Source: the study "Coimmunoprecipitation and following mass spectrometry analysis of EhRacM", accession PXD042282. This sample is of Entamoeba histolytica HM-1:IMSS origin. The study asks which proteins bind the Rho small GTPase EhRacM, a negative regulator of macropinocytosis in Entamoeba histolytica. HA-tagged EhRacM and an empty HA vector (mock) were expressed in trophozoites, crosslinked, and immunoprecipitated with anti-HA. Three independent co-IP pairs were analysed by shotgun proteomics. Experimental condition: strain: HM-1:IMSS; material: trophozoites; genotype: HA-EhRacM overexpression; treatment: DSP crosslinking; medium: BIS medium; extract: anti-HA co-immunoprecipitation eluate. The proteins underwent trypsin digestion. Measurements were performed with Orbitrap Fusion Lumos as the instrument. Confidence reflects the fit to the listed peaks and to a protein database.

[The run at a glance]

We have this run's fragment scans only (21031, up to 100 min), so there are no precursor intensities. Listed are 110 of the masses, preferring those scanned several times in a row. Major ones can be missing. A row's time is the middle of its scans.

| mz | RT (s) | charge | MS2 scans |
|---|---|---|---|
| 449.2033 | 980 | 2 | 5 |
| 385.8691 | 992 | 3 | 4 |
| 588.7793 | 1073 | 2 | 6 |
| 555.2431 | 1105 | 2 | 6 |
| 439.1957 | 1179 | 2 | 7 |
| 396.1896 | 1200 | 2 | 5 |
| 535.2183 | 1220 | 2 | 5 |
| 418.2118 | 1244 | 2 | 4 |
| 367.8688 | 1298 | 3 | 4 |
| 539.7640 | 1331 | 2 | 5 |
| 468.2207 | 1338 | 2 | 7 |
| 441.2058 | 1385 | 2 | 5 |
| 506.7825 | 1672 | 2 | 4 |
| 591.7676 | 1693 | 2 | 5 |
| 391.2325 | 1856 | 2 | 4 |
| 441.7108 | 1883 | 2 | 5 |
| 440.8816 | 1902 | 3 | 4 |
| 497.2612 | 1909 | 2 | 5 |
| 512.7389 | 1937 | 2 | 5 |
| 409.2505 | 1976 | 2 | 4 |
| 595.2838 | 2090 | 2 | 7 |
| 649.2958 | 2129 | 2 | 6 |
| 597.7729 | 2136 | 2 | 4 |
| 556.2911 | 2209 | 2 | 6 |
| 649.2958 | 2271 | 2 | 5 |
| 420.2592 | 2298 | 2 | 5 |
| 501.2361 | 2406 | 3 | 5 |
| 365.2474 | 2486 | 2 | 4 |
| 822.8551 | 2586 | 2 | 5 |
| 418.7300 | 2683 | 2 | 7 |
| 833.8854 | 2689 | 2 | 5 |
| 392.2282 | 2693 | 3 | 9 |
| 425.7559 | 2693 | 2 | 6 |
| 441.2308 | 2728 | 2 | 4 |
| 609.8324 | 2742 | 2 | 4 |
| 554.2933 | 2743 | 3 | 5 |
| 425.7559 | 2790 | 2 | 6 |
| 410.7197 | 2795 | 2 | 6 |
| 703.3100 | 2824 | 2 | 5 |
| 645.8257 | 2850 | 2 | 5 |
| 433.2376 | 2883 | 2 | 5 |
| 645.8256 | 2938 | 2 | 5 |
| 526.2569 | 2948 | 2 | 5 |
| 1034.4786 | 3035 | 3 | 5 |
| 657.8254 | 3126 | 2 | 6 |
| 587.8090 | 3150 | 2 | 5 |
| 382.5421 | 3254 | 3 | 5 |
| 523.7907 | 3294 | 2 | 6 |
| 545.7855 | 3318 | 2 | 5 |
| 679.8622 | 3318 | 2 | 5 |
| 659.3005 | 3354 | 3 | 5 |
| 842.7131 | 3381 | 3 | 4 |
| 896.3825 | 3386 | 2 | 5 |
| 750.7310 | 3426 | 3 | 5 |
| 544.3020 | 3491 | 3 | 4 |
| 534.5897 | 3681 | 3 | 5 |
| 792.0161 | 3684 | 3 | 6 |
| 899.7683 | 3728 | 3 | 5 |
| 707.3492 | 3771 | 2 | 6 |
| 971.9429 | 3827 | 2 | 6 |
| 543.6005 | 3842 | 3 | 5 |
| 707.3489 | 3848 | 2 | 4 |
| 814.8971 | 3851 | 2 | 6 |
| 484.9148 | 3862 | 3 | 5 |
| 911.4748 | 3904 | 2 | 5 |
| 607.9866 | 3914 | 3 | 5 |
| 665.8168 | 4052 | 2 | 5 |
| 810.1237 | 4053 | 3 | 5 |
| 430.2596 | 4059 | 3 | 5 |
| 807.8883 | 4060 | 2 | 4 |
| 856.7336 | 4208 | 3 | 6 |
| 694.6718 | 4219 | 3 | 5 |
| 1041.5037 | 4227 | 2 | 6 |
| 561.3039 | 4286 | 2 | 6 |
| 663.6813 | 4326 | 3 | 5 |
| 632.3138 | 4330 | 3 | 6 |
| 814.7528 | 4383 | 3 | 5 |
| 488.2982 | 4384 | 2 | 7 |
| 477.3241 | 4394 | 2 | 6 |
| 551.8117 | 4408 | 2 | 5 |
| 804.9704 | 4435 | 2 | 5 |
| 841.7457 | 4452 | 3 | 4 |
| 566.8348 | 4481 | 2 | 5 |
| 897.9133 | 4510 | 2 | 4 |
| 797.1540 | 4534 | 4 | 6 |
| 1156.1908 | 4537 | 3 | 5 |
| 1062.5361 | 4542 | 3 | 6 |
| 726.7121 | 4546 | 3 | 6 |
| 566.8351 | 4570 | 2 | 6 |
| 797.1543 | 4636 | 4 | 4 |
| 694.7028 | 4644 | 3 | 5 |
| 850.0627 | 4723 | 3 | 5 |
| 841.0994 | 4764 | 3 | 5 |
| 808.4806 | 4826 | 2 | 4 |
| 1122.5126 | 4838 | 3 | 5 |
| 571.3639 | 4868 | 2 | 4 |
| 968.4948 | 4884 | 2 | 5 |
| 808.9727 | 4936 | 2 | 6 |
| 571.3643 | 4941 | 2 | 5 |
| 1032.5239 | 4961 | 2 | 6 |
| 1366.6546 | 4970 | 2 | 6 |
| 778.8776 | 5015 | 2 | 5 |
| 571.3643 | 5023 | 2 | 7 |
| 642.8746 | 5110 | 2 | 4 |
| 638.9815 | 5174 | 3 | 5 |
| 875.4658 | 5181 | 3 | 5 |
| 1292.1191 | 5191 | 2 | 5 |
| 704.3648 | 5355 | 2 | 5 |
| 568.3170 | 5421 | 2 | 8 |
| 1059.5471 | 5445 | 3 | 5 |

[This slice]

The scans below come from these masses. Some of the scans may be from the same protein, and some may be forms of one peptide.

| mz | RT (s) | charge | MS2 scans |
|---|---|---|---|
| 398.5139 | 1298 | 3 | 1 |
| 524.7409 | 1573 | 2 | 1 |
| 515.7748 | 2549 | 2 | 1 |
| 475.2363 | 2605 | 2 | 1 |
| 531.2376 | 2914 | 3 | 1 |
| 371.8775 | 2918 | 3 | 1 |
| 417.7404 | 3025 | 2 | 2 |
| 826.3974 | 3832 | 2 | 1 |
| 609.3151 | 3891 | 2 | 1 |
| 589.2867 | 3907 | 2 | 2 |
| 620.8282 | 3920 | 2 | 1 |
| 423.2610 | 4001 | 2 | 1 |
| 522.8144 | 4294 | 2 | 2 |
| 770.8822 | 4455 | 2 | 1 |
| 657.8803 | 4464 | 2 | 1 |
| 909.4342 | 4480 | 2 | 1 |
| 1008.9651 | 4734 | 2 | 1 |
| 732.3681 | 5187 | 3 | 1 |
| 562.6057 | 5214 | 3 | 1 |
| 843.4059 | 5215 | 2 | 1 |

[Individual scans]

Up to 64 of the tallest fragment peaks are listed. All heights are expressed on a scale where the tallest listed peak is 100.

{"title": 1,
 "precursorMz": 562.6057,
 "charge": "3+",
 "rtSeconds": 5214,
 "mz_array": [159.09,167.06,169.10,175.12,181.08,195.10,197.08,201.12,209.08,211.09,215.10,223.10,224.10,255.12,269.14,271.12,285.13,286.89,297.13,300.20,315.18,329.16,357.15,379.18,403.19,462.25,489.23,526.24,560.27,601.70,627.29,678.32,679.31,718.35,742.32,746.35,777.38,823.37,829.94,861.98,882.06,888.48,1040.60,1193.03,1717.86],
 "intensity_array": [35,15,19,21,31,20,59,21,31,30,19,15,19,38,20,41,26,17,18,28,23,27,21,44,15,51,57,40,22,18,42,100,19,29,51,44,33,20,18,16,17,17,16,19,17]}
Fragment annotation:
- y1+ +R, 175.12
- y3+ +GM[Oxidation], 379.18
- y4+ +F, 526.24
- y5+ +T, 627.29
- y6+ +D, 742.32
- b2+ +AP, 169.10
- b5+ +LYD, 560.27
- b6+ +W, 746.35
- y3-CH4SO+, 315.18
- y4-CH4SO+, 462.25
- y6-CH4SO+, 678.32
- y7-CH4SO+, 777.38
- y7-H2O+, 823.37
- a6+, 718.35
- int(PLYD), 489.23
- imm. W, 159.09
Candidate peptides: {"APLYDWVVDTFGM[Oxidation]R": "99%"}
Source protein: glutamate--tRNA ligase (EHI_155570, C4LWA8)

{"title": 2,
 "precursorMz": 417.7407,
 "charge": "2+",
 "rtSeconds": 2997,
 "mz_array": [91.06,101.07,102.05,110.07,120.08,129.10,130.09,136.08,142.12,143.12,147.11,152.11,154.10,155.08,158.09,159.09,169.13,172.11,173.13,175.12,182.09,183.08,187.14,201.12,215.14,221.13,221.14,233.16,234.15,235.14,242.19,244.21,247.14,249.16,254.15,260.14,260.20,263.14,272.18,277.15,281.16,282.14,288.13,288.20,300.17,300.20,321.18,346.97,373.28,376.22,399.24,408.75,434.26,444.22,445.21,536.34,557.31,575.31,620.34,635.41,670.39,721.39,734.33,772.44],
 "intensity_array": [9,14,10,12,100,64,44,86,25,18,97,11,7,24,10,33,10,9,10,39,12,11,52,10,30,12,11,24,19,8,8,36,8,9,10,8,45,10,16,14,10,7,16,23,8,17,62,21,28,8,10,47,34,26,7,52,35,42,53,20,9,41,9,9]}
Fragment annotation:
- y1+ +K, 147.11
- y2+ +S, 234.15
- y3+ +S, 321.18
- y4+ +I, 434.26
- y5+ +W, 620.34
- y6+ +T, 721.39
- b2+ +LT, 215.14
- y1-H2O+, 129.10
- y1-NH3+, 130.09
- a2+, 187.14
- imm. W, 159.09
Candidate peptides: {"LTWISSK": "99%"}
Source protein: glutamate--tRNA ligase (EHI_155570, C4LWA8)
Likely co-fragmented peptide: QAVYLLK, charge 2, m/z 417.76; its peaks: y2+ 260.20, y3+ 373.28, y4+ 536.34, b5+ 575.31, y5+ 635.41

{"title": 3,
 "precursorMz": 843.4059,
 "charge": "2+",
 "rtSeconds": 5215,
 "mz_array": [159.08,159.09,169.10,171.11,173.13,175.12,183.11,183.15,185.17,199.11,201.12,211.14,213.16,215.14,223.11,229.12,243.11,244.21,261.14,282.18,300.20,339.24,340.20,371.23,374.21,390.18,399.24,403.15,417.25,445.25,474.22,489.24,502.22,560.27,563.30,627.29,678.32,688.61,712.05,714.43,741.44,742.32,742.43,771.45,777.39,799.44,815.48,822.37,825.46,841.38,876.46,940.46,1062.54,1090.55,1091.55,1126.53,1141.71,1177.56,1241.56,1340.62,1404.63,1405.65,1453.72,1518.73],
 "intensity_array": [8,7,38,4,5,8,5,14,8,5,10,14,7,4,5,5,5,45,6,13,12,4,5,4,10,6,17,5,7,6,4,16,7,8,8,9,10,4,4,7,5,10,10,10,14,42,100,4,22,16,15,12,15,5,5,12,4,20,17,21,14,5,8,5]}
Same neutral mass as scan 1, in a different charge state and at about the same time. Recurring here: that scan's b2+, b5+, y1+, y5+ and y6+.
Fragment annotation:
- y1+ +R, 175.12
- y5+, 627.29
- y6+ +D, 742.32
- y7+ +V, 841.38
- y8+ +V, 940.46
- y9+ +W, 1126.53
- y10+ +D, 1241.56
- y11+ +Y, 1404.63
- b2+ +AP, 169.10
- b3+ +L, 282.18
- b4+ +Y, 445.25
- b5+ +D, 560.27
- y5-CH4SO+, 563.30
- y6-CH4SO+, 678.32
- y7-CH4SO+, 777.39
- y8-CH4SO+, 876.46
- y9-CH4SO+, 1062.54
- y10-CH4SO+, 1177.56
- y11-CH4SO+, 1340.62
- y12-CH4SO+, 1453.72
- a4+, 417.25
- int(PLY), 374.21
- int(PLYD), 489.24
- imm. W, 159.09
Candidate peptides: {"APLYDWVVDTFGM[Oxidation]R": "99%"}
Source protein: glutamate--tRNA ligase (EHI_155570, C4LWA8)

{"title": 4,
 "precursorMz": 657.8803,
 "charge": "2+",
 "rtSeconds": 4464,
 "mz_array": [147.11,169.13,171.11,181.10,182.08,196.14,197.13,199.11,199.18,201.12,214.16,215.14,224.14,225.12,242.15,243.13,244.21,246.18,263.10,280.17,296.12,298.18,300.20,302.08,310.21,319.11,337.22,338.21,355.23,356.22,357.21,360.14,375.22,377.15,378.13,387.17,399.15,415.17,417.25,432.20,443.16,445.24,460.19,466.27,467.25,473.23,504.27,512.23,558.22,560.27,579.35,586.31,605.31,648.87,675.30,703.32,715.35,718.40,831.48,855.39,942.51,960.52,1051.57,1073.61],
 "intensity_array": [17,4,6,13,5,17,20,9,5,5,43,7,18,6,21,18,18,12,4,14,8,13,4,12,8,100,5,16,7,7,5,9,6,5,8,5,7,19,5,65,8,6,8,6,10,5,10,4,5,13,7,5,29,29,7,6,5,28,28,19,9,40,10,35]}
Fragment annotation:
- y1+ +K, 147.11
- y2+ +V, 246.18
- y3+ +E, 375.22
- y4+ +E, 504.27
- y5+ +T, 605.31
- y6+ +I, 718.40
- y7+ +L, 831.48
- y8+ +E, 960.52
- y9+ +I, 1073.61
- b2+ +QL, 242.15
- b3+ +I, 355.23
- y3-H2O+, 357.21
- y8-H2O+, 942.51
- b2-H2O+, 224.14
- b2-NH3+, 225.12
- b3-H2O+, 337.22
- b3-NH3+, 338.21
- b4-H2O+, 466.27
- b4-NH3+, 467.25
- b5-H2O+, 579.35
- b9-H2O+, 1051.57
- a2+, 214.16
- precursor-H2O++, 648.87
- int(IT-H2O), 197.13
- int(IT), 215.14
- int(IE), 243.13
- int(LIE), 356.22
- int(TEE), 360.14
- int(ITEE), 473.23
Candidate peptides: {"QLIELITEEVK": "99%"}
Source protein: Uncharacterized protein (EHI_091120, C4M7P8)

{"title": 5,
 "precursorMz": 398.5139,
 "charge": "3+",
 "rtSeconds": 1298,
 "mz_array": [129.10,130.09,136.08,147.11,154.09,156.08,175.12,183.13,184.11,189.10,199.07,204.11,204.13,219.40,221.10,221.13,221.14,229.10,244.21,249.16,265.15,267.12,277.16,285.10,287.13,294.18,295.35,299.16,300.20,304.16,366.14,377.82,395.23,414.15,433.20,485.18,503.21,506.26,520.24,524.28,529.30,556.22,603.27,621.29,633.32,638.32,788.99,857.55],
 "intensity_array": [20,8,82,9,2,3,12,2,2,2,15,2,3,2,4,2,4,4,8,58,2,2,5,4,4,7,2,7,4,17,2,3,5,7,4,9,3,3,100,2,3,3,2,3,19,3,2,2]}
Fragment annotation:
- y1+ +K, 147.11
- y2+ +F, 294.18
- y3+ +T, 395.23
- y4+ +E, 524.28
- y5+ +N, 638.32
- b2+ +M[Oxidation]H, 285.10
- b3+ +E, 414.15
- b4+ +A, 485.18
- b5+ +A, 556.22
- y1-H2O+, 129.10
- y1-NH3+, 130.09
- y2-NH3+, 277.16
- y4-H2O+, 506.26
- y5-NH3+, 621.29
- b2-CH4SO+, 221.10
Candidate peptides: {"M[Oxidation]HEAANETFK": "90%"}
Source protein: Pelota protein, putative (EHI_019600, C4MA46)

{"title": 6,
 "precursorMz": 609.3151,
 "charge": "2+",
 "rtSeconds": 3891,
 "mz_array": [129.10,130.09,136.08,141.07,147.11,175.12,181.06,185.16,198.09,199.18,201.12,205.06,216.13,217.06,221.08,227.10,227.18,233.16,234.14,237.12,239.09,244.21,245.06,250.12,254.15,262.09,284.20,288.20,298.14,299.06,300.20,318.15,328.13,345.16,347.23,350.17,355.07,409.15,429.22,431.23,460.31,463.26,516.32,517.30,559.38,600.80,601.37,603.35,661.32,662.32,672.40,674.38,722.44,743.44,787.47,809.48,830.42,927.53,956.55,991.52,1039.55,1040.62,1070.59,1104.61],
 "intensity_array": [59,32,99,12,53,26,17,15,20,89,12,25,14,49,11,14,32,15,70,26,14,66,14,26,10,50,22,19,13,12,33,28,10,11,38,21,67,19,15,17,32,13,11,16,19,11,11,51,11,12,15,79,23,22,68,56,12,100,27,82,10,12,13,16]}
Fragment annotation:
- y1+ +K, 147.11
- y2+ +S, 234.14
- y3+ +L, 347.23
- y4+ +L, 460.31
- y5+ +V, 559.38
- y6+ +Y, 722.44
- y7+ +S, 809.48
- y8+ +F, 956.55
- y9+ +N, 1070.59
- b2+ +M[Oxidation]N, 262.09
- b3+ +F, 409.15
- y1-H2O+, 129.10
- y1-NH3+, 130.09
- y2-H2O+, 216.13
- b2-CH4SO+, 198.09
- b2-NH3+, 245.06
- b3-CH4SO+, 345.16
- precursor-NH3++, 600.80
- int(SYV), 350.17
- int(SYVL), 463.26
- imm. Y, 136.08
Candidate peptides: {"M[Oxidation]NFSYVLLSK": "99%"}
Source protein: glutamate--tRNA ligase (EHI_155570, C4LWA8)
Likely co-fragmented peptide: ILGM[Oxidation]LASVELR, charge 2, m/z 609.35; its peaks: y1+ 175.12, b2+ 227.18, b3+ 284.20, y2+ 288.20, b4+ 431.23, y4+ 516.32, y5+ 603.35, y6+ 674.38, y7+ 787.47, y9+ 991.52, y10+ 1104.61

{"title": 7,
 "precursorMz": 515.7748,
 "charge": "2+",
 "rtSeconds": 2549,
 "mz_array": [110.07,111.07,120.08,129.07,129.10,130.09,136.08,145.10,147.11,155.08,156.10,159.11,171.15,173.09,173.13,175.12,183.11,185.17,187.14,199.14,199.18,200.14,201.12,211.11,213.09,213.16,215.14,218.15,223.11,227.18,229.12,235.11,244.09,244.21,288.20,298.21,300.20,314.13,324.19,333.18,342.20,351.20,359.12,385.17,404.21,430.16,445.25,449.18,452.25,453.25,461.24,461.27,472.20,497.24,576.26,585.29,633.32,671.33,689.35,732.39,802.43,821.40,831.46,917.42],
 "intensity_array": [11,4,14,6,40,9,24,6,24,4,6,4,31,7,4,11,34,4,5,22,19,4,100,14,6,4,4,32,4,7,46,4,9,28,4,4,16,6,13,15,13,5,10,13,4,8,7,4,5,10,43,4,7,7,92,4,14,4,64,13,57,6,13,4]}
Fragment annotation:
- y1+ +K, 147.11
- y2+ +A, 218.15
- y3+ +D, 333.18
- y4+ +A, 404.21
- y5+ +G, 461.24
- y6+ +D, 576.26
- y7+ +L, 689.35
- y8+ +L, 802.43
- b2+ +EV, 229.12
- b3+ +L, 342.20
- y1-H2O+, 129.10
- y1-NH3+, 130.09
- y2-H2O+, 200.14
- y7-H2O+, 671.33
- b2-H2O+, 211.11
- b3-H2O+, 324.19
- a2+, 201.12
- int(GA), 129.07
- int(VL-CO), 185.17
- int(LL-CO), 199.18
- int(VL), 213.16
- int(LL), 227.18
- int(DGA), 244.09
- int(DGAD), 359.12
Candidate peptides: {"EVLLDGADAK": "99%"}
Source protein: glutamate--tRNA ligase (EHI_155570, C4LWA8)

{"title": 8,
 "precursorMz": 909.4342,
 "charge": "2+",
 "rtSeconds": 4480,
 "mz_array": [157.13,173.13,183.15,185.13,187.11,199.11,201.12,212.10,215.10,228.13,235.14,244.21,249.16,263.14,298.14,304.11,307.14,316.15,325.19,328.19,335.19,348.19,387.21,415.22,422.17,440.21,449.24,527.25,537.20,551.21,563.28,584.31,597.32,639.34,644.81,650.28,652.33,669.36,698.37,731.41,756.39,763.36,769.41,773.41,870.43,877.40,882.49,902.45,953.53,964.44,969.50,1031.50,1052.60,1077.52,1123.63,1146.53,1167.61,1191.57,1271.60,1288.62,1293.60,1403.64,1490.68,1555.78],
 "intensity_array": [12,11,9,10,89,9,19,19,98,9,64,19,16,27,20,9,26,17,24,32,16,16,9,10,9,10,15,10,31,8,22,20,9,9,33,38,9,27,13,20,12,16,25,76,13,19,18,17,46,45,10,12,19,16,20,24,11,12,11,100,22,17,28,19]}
Fragment annotation:
- y2+ +C[Carbamidomethyl]K, 307.14
- y3+ +D, 422.17
- y4+ +D, 537.20
- y5+ +L, 650.28
- y6+ +I, 763.36
- y7+ +N, 877.40
- y8+ +S, 964.44
- y9+ +L, 1077.52
- y10+ +N, 1191.57
- y11+ +P, 1288.62
- y11++, 644.81
- y12+ +D, 1403.64
- y13+ +S, 1490.68
- b2+ +DV, 215.10
- b3+ +L, 328.19
- b4+ +S, 415.22
- y11-NH3+, 1271.60
- a2+, 187.11
- int(LS-CO), 173.13
- int(LS), 201.12
- int(PN), 212.10
- int(NL), 228.13
- int(LSD-H2O), 298.14
- int(LSD), 316.15
- int(PNL), 325.19
- int(DPNL), 440.21
- int(PNLSNI), 639.34
Candidate peptides: {"DVLSDPNLSNILDDC[Carbamidomethyl]K": "99%"}
Source protein: Pelota protein, putative (EHI_019600, C4MA46)
Likely co-fragmented peptide: ALQENLIGGYGTDVFDEEPINTSNK, charge 3, m/z 908.77; its peaks: b2+ 185.13, y3+ 348.19, y4+ 449.24, y5+ 563.28, b6+ 669.36, y7+ 773.41, y8+ 902.45, y9+ 1031.50, y10+ 1146.53, y11+ 1293.60

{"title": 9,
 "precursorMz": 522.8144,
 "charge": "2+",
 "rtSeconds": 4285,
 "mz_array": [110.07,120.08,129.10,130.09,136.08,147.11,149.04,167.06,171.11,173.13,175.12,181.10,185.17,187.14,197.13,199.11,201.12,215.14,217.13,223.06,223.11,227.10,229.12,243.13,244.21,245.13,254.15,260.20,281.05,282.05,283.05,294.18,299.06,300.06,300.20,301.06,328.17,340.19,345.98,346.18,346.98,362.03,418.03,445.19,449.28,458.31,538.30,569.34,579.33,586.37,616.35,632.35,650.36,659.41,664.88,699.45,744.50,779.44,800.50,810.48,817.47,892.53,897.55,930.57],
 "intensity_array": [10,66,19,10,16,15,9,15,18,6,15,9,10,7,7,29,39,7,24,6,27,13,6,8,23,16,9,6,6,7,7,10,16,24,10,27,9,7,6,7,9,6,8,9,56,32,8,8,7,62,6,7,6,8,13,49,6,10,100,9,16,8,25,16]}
Fragment annotation:
- y1+ +R, 175.12
- y4+ +GLI, 458.31
- y5+ +Q, 586.37
- y6+ +I, 699.45
- y7+ +T, 800.50
- y8+ +P, 897.55
- y8++, 449.28
- b2+ +FP, 245.13
- b3+ +T, 346.18
- y5-NH3+, 569.34
- b3-H2O+, 328.17
- a2+, 217.13
- int(GL), 171.11
- int(PT-H2O), 181.10
- int(TI-CO), 187.14
- int(TI-H2O), 197.13
- int(PT), 199.11
- int(TI), 215.14
- imm. F, 120.08
Candidate peptides: {"FPTIQGLIR": "99%"}
Source protein: glutamate--tRNA ligase (EHI_155570, C4LWA8)

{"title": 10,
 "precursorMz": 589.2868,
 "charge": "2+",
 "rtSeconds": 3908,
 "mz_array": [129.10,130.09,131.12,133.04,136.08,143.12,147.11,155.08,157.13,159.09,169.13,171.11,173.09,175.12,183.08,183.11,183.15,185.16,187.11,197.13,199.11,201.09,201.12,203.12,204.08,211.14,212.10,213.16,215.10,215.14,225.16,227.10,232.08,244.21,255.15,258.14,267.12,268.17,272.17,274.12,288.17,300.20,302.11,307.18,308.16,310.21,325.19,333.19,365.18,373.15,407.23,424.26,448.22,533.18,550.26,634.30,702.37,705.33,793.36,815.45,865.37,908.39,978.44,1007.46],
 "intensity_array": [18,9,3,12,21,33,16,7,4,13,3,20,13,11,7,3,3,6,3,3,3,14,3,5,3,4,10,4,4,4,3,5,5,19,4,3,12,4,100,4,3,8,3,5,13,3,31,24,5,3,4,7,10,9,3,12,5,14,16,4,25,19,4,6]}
Fragment annotation:
- y1+ +R, 175.12
- y2+ +P, 272.17
- y4+ +YD, 550.26
- y6+ +GW, 793.36
- y7+ +D, 908.39
- y8+ +V, 1007.46
- b2+ +GL, 171.11
- y2-NH3+, 255.15
- a2+, 143.12
- imm. Y, 136.08
- imm. W, 159.09
Candidate peptides: {"GLVDGWYDPR": "99%"}
Source protein: glutamate--tRNA ligase (EHI_155570, C4LWA8)

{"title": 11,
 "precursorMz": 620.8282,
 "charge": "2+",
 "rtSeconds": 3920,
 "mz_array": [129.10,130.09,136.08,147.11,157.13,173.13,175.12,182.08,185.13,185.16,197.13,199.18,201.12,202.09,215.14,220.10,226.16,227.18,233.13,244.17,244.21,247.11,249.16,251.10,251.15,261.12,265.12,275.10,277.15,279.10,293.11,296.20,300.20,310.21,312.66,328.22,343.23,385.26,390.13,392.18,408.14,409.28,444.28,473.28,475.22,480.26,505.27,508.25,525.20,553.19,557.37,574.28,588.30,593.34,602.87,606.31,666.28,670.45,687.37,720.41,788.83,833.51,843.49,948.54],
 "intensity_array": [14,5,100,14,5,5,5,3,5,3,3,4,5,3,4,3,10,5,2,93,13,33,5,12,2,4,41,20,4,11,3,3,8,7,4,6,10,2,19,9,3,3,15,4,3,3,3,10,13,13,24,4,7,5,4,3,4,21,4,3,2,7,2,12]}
Fragment annotation:
- y1+ +K, 147.11
- y2+ +P, 244.17
- y3+ +V, 343.23
- y4+ +T, 444.28
- y5+ +I, 557.37
- y6+ +L, 670.45
- y7+ +Y, 833.51
- y8+ +D, 948.54
- b2+ +EY, 293.11
- b3+ +D, 408.14
- y1-H2O+, 129.10
- y1-NH3+, 130.09
- y2-H2O+, 226.16
- b2-H2O+, 275.10
- b3-H2O+, 390.13
- b4-H2O+, 553.19
- b5-H2O+, 666.28
- a2+, 265.12
- int(TV-CO), 173.13
- int(VP), 197.13
- int(LI-CO), 199.18
- int(TV), 201.12
- int(IT), 215.14
- int(LI), 227.18
- int(YL-CO), 249.16
- int(YD-CO), 251.10
- int(YL), 277.15
- int(YD), 279.10
- int(LIT-H2O), 310.21
- int(LIT), 328.22
- int(DYL), 392.18
- int(DYLI), 505.27
- imm. Y, 136.08
Candidate peptides: {"EYDYLITVPK": "99%"}
Source protein: glutamate--tRNA ligase (EHI_155570, C4LWA8)

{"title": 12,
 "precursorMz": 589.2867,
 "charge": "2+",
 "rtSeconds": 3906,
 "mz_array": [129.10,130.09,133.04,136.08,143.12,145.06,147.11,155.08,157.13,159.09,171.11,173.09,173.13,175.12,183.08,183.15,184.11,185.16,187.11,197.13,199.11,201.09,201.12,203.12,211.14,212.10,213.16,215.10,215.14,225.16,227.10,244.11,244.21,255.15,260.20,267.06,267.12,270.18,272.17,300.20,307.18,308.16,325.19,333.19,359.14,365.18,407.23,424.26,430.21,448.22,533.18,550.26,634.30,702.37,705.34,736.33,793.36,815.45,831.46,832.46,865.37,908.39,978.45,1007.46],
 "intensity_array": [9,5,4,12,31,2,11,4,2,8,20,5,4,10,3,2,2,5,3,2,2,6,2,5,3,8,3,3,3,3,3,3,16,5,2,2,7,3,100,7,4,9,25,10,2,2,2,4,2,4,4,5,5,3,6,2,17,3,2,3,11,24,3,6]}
Same precursor as scan 10 and at about the same time. Shared peaks include that scan's b2+, y1+, y2+, y4+, y6+, y7+ and y8+.
Fragment annotation:
- y1+ +R, 175.12
- y2+ +P, 272.17
- y4+ +YD, 550.26
- y6+ +GW, 793.36
- y7+ +D, 908.39
- y8+ +V, 1007.46
- b2+ +GL, 171.11
- b3+ +V, 270.18
- y2-NH3+, 255.15
- a2+, 143.12
- int(LV-CO), 185.16
- int(VD-CO), 187.11
- int(LV), 213.16
- int(VD), 215.10
- int(GW), 244.11
- int(DGW), 359.14
- imm. Y, 136.08
- imm. W, 159.09
Candidate peptides: {"GLVDGWYDPR": "99%"}
Source protein: glutamate--tRNA ligase (EHI_155570, C4LWA8)

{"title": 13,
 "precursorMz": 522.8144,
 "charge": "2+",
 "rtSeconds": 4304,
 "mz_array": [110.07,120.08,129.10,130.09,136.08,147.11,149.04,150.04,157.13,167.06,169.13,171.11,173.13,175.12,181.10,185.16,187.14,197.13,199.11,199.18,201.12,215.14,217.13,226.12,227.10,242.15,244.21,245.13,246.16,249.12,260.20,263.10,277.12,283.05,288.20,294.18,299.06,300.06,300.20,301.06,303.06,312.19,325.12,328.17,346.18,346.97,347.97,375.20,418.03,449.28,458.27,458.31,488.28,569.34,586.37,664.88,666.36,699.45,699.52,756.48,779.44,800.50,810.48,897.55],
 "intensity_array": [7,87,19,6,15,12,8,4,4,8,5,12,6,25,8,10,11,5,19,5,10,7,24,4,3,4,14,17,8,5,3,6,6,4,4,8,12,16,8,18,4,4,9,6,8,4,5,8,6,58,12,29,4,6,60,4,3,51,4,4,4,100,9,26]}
The same precursor as scan 9 and at about the same time. The peaks in common include that scan's b3+, y1+, y4+, y5+, y6+, y7+, y8+ and y8++.
Fragment annotation:
- y1+ +R, 175.12
- y2+ +I, 288.20
- y4+ +GL, 458.31
- y5+ +Q, 586.37
- y6+ +I, 699.45
- y7+ +T, 800.50
- y8+ +P, 897.55
- y8++, 449.28
- b2+ +FP, 245.13
- b3+ +T, 346.18
- y5-NH3+, 569.34
- b3-H2O+, 328.17
- a2+, 217.13
- int(GL), 171.11
- int(PT-H2O), 181.10
- int(TI-CO), 187.14
- int(TI-H2O), 197.13
- int(PT), 199.11
- int(TI), 215.14
- int(IQ), 242.15
- int(PTI-H2O), 294.18
- int(PTI), 312.19
- imm. F, 120.08
Candidate peptides: {"FPTIQGLIR": "99%"}
Source protein: glutamate--tRNA ligase (EHI_155570, C4LWA8)

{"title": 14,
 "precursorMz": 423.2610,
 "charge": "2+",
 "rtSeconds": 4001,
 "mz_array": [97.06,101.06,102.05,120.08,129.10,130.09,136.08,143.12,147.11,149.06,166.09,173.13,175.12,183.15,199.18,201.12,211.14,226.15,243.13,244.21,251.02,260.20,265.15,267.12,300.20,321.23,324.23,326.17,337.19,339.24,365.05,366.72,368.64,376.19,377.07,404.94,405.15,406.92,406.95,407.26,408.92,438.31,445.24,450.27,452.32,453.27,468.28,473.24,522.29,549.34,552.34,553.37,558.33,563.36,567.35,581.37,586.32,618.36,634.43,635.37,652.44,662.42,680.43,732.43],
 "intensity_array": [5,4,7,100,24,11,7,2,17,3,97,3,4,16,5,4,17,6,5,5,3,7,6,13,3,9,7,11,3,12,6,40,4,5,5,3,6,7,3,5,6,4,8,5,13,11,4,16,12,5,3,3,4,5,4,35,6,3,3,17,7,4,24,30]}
Fragment annotation:
- y1+ +K, 147.11
- y2+ +I, 260.20
- y3+ +F, 407.26
- y4+ +D, 522.29
- y5+ +L, 635.37
- y6+ +P, 732.43
- y6++, 366.72
- b2+ +IP, 211.14
- b3+ +L, 324.23
- b5+ +DF, 586.32
- y1-H2O+, 129.10
- y1-NH3+, 130.09
- y5-NH3+, 618.36
- a2+, 183.15
- a5+, 558.33
- int(PLD), 326.17
- int(LDF), 376.19
- int(PLDF), 473.24
- imm. F, 120.08
Candidate peptides: {"IPLDFIK": "99%"}
Source protein: TFIID subunit, putative (EHI_091460, C4M9D5)

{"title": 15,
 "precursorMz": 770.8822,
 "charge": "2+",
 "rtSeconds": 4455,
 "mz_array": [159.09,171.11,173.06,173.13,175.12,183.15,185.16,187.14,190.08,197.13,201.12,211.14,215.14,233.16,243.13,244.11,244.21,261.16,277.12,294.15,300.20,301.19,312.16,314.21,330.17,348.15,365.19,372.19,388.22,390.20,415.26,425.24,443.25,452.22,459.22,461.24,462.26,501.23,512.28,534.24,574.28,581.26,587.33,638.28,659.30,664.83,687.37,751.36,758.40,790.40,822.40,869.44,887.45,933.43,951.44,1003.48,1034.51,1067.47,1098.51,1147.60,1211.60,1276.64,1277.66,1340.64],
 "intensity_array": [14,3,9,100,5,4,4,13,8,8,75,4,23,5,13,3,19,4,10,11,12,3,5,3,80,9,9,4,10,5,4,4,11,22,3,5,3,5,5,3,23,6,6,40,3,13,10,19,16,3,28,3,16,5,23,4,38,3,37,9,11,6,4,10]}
Fragment annotation:
- y2+ +M[Oxidation]K, 294.15
- y3+ +A, 365.19
- y4+ +S, 452.22
- y5+ +E, 581.26
- y6+ +G, 638.28
- y7+ +L, 751.36
- y8+ +A, 822.40
- y9+ +E, 951.44
- y10+ +F, 1098.51
- y11+ +I, 1211.60
- y12+ +E, 1340.64
- b2+ +SI, 201.12
- b3+ +E, 330.17
- b4+ +I, 443.25
- b7+ +FEA, 790.40
- y2-NH3+, 277.12
- y3-CH4SO+, 301.19
- y3-NH3+, 348.15
- y4-CH4SO+, 388.22
- y6-CH4SO+, 574.28
- y7-CH4SO+, 687.37
- y8-CH4SO+, 758.40
- y9-CH4SO+, 887.45
- y9-H2O+, 933.43
- y10-CH4SO+, 1034.51
- y11-CH4SO+, 1147.60
- y12-CH4SO+, 1276.64
- b3-H2O+, 312.16
- b4-H2O+, 425.24
- a2+, 173.13
- a4+, 415.26
- int(LG), 171.11
- int(IE-CO), 215.14
- int(IF-CO), 233.16
- int(IE), 243.13
- int(IF), 261.16
- int(EIF-H2O), 372.19
- int(EIF), 390.20
- int(IFEA), 461.24
Candidate peptides: {"SIEIFEALGESAM[Oxidation]K": "99%"}
Source protein: glutamate--tRNA ligase (EHI_155570, C4LWA8)

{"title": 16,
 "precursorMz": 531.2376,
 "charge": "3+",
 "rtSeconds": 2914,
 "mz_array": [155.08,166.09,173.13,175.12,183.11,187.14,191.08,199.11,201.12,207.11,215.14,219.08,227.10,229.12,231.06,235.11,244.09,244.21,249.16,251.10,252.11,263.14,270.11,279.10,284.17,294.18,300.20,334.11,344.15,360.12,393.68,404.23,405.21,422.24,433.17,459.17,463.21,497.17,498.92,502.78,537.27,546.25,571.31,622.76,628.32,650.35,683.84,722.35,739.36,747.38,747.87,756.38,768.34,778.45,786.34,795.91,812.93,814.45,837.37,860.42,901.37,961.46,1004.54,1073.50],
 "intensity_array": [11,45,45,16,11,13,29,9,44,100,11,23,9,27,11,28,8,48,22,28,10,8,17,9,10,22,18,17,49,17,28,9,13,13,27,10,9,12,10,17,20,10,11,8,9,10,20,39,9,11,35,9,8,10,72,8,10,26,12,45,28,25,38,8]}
Fragment annotation:
- y2+ +HK, 284.17
- y6+, 786.34
- y6++, 393.68
- y7+ +D, 901.37
- y10++ +DDI, 622.76
- b2+ +AY, 235.11
- y6-CH4SO+, 722.35
- y6-H2O+, 768.34
- y7-CH4SO+, 837.37
- a2+, 207.11
- int(IDD), 344.15
- int(DDID), 459.17
Candidate peptides: {"AYIDDIDPEEM[Oxidation]HK": "90%"}
Source protein: glutamate--tRNA ligase (EHI_155570, C4LWA8)
Likely co-fragmented peptide: M[Oxidation]ADYLQQNHPEKLDQFK, charge 4, m/z 531.01; its peaks: b2+ 219.08, y2+ 294.18, b3+ 334.11, y3+ 422.24, b4+ 497.17, y4+ 537.27, y5+ 650.35, y6+ 778.45, y8+ 1004.54

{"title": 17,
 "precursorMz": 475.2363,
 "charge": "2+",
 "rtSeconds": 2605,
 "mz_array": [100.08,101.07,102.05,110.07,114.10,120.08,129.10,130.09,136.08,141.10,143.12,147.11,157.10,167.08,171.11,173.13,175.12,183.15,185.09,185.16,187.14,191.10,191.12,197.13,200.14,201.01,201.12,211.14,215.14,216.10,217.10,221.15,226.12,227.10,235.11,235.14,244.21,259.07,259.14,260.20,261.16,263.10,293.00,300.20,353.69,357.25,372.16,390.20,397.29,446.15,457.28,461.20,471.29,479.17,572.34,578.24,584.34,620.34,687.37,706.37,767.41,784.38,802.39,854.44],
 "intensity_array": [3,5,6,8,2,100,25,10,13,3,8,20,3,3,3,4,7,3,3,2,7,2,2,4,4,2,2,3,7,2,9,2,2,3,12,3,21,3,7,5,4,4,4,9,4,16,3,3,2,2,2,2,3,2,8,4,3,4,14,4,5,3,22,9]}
Fragment annotation:
- y1+ +K, 147.11
- y2+ +L, 260.20
- y3+ +P, 357.25
- y4+ +N, 471.29
- y5+ +T, 572.34
- y6+ +D, 687.37
- y7+ +D, 802.39
- b2+ +FD, 263.10
- y1-H2O+, 129.10
- y1-NH3+, 130.09
- y7-H2O+, 784.38
- a2+, 235.11
- int(PL-CO), 183.15
- int(PL), 211.14
- int(TN), 216.10
- int(DDTN), 446.15
- imm. F, 120.08
Candidate peptides: {"FDDTNPLK": "99%"}
Source protein: glutamate--tRNA ligase (EHI_155570, C4LWA8)

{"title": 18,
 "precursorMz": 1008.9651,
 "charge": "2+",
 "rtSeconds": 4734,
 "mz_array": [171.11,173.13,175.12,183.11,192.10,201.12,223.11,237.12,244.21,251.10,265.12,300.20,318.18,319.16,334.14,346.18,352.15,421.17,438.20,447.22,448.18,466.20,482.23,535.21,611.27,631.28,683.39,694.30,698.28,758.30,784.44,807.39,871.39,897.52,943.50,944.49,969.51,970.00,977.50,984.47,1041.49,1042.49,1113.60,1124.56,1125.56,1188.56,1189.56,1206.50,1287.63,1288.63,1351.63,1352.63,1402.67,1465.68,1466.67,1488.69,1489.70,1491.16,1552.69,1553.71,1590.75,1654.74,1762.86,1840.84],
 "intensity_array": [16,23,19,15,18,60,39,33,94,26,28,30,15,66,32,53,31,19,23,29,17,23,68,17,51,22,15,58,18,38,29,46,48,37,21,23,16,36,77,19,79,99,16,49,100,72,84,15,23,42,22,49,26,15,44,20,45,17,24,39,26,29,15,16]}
Fragment annotation:
- y3+ +GDK, 319.16
- y4+ +Y, 482.23
- y5+ +E, 611.27
- y6+ +M[Oxidation], 758.30
- y7+ +L, 871.39
- y8+ +L, 984.47
- y9+ +G, 1041.49
- y10+ +F, 1188.56
- y11+ +Y, 1351.63
- y12+ +N, 1465.68
- y13+ +S, 1552.69
- b2+ +IS, 201.12
- y6-CH4SO+, 694.30
- y7-CH4SO+, 807.39
- y9-CH4SO+, 977.50
- y10-CH4SO+, 1124.56
- y11-CH4SO+, 1287.63
- b2-H2O+, 183.11
- b3-H2O+, 346.18
- b4-H2O+, 447.22
- a2+, 173.13
- int(FGL), 318.18
- int(SYT-H2O), 334.14
- int(SYT), 352.15
- int(YTSN), 466.20
- y9+ iso1, 1042.49
- y10+ iso1, 1189.56
- y13+ iso1, 1553.71
Candidate peptides: {"ISYTSNYFGLLM[Oxidation]EYGDK": "99%"}
Source protein: glutamate--tRNA ligase (EHI_155570, C4LWA8)

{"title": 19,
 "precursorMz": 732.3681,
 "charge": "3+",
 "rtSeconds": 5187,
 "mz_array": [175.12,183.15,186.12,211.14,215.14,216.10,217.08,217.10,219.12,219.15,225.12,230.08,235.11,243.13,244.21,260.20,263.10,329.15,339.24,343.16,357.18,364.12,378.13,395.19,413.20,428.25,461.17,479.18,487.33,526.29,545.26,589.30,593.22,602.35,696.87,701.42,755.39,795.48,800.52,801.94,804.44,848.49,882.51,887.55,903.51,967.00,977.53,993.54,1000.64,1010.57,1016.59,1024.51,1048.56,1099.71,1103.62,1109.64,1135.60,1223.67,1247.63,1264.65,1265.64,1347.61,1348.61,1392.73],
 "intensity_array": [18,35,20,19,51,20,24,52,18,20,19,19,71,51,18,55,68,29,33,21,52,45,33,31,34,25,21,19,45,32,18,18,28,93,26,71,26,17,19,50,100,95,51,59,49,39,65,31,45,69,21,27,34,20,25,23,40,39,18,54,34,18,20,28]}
Against scan 17, the neutral mass is about 1245.62 Da heavier. Recurring here: scan 17's b2+ and y2+. Shifted by that mass: scan 17's y1+ to 1392.73 (y12+ here).
Fragment annotation:
- y2+ +IK, 260.20
- y4+ +NI, 487.33
- y5+ +D, 602.35
- y6+ +V, 701.42
- y7+ +F, 848.49
- y8+ +E, 977.53
- y9+ +A, 1048.56
- y10+ +S, 1135.60
- y11+ +E, 1264.65
- y12+ +K, 1392.73
- y12++, 696.87
- y14++ +PL, 801.94
- y17++ +DTN, 967.00
- y18++ +D, 1024.51
- b2+ +FD, 263.10
- b3+ +D, 378.13
- b4+ +T, 479.18
- b5+ +N, 593.22
- b12+, 1347.61
- y11-NH3+, 1247.63
- b4-H2O+, 461.17
- a2+, 235.11
- int(PL-CO), 183.15
- int(PL), 211.14
- int(TN), 216.10
- int(DT), 217.08
- int(DN), 230.08
- int(VDN), 329.15
- int(PLK), 339.24
- int(DNI), 343.16
- b12+ iso1, 1348.61
Candidate peptides: {"FDDTNPLKESAEFVDNIIK": "99%"}
Source protein: glutamate--tRNA ligase (EHI_155570, C4LWA8)

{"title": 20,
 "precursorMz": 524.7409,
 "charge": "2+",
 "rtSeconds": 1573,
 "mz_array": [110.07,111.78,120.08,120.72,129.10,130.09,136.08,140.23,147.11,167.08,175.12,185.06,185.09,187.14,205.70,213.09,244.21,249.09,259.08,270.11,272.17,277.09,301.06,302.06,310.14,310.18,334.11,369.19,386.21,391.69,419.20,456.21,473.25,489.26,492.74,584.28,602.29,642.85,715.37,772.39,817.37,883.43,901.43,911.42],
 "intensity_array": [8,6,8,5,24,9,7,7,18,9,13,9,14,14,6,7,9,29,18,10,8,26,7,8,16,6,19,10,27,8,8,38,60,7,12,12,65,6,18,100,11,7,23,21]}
Fragment annotation:
- y1+ +R, 175.12
- y3+ +PN, 386.21
- y4+ +S, 473.25
- y5+ +E, 602.29
- y6+ +I, 715.37
- y7+ +G, 772.39
- y8+ +E, 901.43
- b2+ +M[Oxidation]E, 277.09
- b3+ +G, 334.11
- y3-NH3+, 369.19
- y5-H2O+, 584.28
- y8-H2O+, 883.43
- b2-CH4SO+, 213.09
- b2-H2O+, 259.08
- b3-CH4SO+, 270.11
- a2+, 249.09
- precursor-CH4SO++, 492.74
- int(SP-H2O), 167.08
- int(SP), 185.09
Candidate peptides: {"M[Oxidation]EGIESPNR": "99%"}
Source protein: glutamate--tRNA ligase (EHI_155570, C4LWA8)

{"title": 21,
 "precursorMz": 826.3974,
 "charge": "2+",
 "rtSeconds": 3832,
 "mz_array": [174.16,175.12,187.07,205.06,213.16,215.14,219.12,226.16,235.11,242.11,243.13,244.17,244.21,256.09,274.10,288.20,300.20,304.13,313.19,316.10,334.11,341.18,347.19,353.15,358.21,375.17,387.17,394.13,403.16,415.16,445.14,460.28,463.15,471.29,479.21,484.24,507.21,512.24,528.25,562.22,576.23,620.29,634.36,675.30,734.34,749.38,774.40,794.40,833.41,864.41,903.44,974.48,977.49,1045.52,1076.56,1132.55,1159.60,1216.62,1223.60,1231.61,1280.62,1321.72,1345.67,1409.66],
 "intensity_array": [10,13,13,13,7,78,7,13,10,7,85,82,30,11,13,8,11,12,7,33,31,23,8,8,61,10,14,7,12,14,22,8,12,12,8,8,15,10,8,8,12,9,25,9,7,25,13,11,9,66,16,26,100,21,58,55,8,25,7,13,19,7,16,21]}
Fragment annotation:
- y2+ +PK, 244.17
- y3+ +N, 358.21
- y4+ +I, 471.29
- y5+ +Y, 634.36
- y6+ +D, 749.38
- y7+ +D, 864.41
- y8+ +L, 977.49
- y9+ +V, 1076.56
- y10+ +M[Oxidation], 1223.60
- y11+ +G, 1280.62
- y12+ +E, 1409.66
- b2+ +IE, 243.13
- b5+ +EGM[Oxidation], 576.23
- b6+ +V, 675.30
- y2-H2O+, 226.16
- y3-NH3+, 341.18
- y10-CH4SO+, 1159.60
- y11-CH4SO+, 1216.62
- y12-CH4SO+, 1345.67
- b5-CH4SO+, 512.24
- a2+, 215.14
- precursor-CH4SO++, 794.40
- int(EG), 187.07
- int(GM[Oxidation]), 205.06
- int(VL), 213.16
- int(GM[Oxidation]V), 304.13
- int(EGM[Oxidation]-H2O), 316.10
- int(EGM[Oxidation]), 334.11
- int(DDY), 394.13
- int(EEGM[Oxidation]), 463.15
- int(LDDY), 507.21
Candidate peptides: {"IEEGM[Oxidation]VLDDYINPK": "99%"}
Source protein: glutamate--tRNA ligase (EHI_155570, C4LWA8)

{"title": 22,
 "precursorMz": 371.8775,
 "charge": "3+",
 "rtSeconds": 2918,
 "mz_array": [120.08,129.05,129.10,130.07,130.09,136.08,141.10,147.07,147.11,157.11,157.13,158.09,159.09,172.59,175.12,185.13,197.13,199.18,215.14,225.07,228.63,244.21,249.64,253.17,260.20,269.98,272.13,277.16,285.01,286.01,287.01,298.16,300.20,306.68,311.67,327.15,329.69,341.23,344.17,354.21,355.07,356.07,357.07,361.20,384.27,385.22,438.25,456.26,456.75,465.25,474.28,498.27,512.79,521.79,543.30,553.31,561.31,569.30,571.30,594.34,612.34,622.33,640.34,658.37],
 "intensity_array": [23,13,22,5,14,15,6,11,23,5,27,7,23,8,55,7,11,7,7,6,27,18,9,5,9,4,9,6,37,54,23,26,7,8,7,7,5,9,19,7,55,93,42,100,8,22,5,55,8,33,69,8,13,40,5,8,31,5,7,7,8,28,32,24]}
Fragment annotation:
- y1+ +R, 175.12
- y2+ +W, 361.20
- y3+ +L, 474.28
- y4+ +S, 561.31
- y5+ +P, 658.37
- y5++, 329.69
- y7++ +RD, 465.25
- y8++ +L, 521.79
- b2+ +AL, 185.13
- b3+ +R, 341.23
- b4+ +D, 456.26
- b4++, 228.63
- b5+ +P, 553.31
- b5++, 277.16
- b6+ +S, 640.34
- y1-H2O+, 157.11
- y1-NH3+, 158.09
- y2-NH3+, 344.17
- y2-NH3++, 172.59
- y4-H2O+, 543.30
- y8-H2O++, 512.79
- b4-H2O+, 438.25
- b6-H2O+, 622.33
- b6-H2O++, 311.67
- a2+, 157.13
- a6+, 612.34
- int(RD), 272.13
- int(LRD), 385.22
- imm. W, 159.09
Candidate peptides: {"ALRDPSLWR": "99%"}
Source protein: glutamate--tRNA ligase (EHI_155570, C4LWA8)

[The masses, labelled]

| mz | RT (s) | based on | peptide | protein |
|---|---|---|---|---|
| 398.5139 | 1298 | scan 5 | M[Oxidation]HEAANETFK | Pelota protein, putative (C4MA46) |
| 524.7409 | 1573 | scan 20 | M[Oxidation]EGIESPNR | glutamate--tRNA ligase (C4LWA8) |
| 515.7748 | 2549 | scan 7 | EVLLDGADAK | glutamate--tRNA ligase (C4LWA8) |
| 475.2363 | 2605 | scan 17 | FDDTNPLK | glutamate--tRNA ligase (C4LWA8) |
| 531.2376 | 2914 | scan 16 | AYIDDIDPEEM[Oxidation]HK | glutamate--tRNA ligase (C4LWA8) |
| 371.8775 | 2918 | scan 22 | ALRDPSLWR | glutamate--tRNA ligase (C4LWA8) |
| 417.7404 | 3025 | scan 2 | LTWISSK | glutamate--tRNA ligase (C4LWA8) |
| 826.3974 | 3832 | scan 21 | IEEGM[Oxidation]VLDDYINPK | glutamate--tRNA ligase (C4LWA8) |
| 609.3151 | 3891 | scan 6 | M[Oxidation]NFSYVLLSK | glutamate--tRNA ligase (C4LWA8) |
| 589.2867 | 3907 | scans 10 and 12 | GLVDGWYDPR | glutamate--tRNA ligase (C4LWA8) |
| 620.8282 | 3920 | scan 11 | EYDYLITVPK | glutamate--tRNA ligase (C4LWA8) |
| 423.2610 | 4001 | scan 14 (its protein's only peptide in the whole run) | IPLDFIK | TFIID subunit, putative (C4M9D5) (rests on one peptide) |
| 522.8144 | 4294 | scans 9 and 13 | FPTIQGLIR | glutamate--tRNA ligase (C4LWA8) |
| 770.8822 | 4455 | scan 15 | SIEIFEALGESAM[Oxidation]K | glutamate--tRNA ligase (C4LWA8) |
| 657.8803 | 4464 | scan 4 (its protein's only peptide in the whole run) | QLIELITEEVK | Uncharacterized protein (C4M7P8) (rests on one peptide) |
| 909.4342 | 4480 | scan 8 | DVLSDPNLSNILDDC[Carbamidomethyl]K | Pelota protein, putative (C4MA46) |
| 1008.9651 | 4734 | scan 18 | ISYTSNYFGLLM[Oxidation]EYGDK | glutamate--tRNA ligase (C4LWA8) |
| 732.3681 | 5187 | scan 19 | FDDTNPLKESAEFVDNIIK | glutamate--tRNA ligase (C4LWA8) |
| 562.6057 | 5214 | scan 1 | APLYDWVVDTFGM[Oxidation]R | glutamate--tRNA ligase (C4LWA8) |
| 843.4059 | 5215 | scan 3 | APLYDWVVDTFGM[Oxidation]R | glutamate--tRNA ligase (C4LWA8) |

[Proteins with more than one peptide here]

- Scans 1, 2, 3, 6, 7, 9, 10, 11, 12, 13, 15, 16, 17, 18, 19, 20, 21 and 22: 15 peptides of glutamate--tRNA ligase (EHI_155570, C4LWA8). These scans cover residues 68-86, 98-114, 121-133, 136-144, 182-190, 235-248, 258-267, 277-295, 381-390, 433-439 and 448-485 of its 551 residues.
- Scans 5 and 8: 2 peptides of Pelota protein, putative (EHI_019600, C4MA46). These scans cover residues 120-129 and 249-264 of its 403 residues.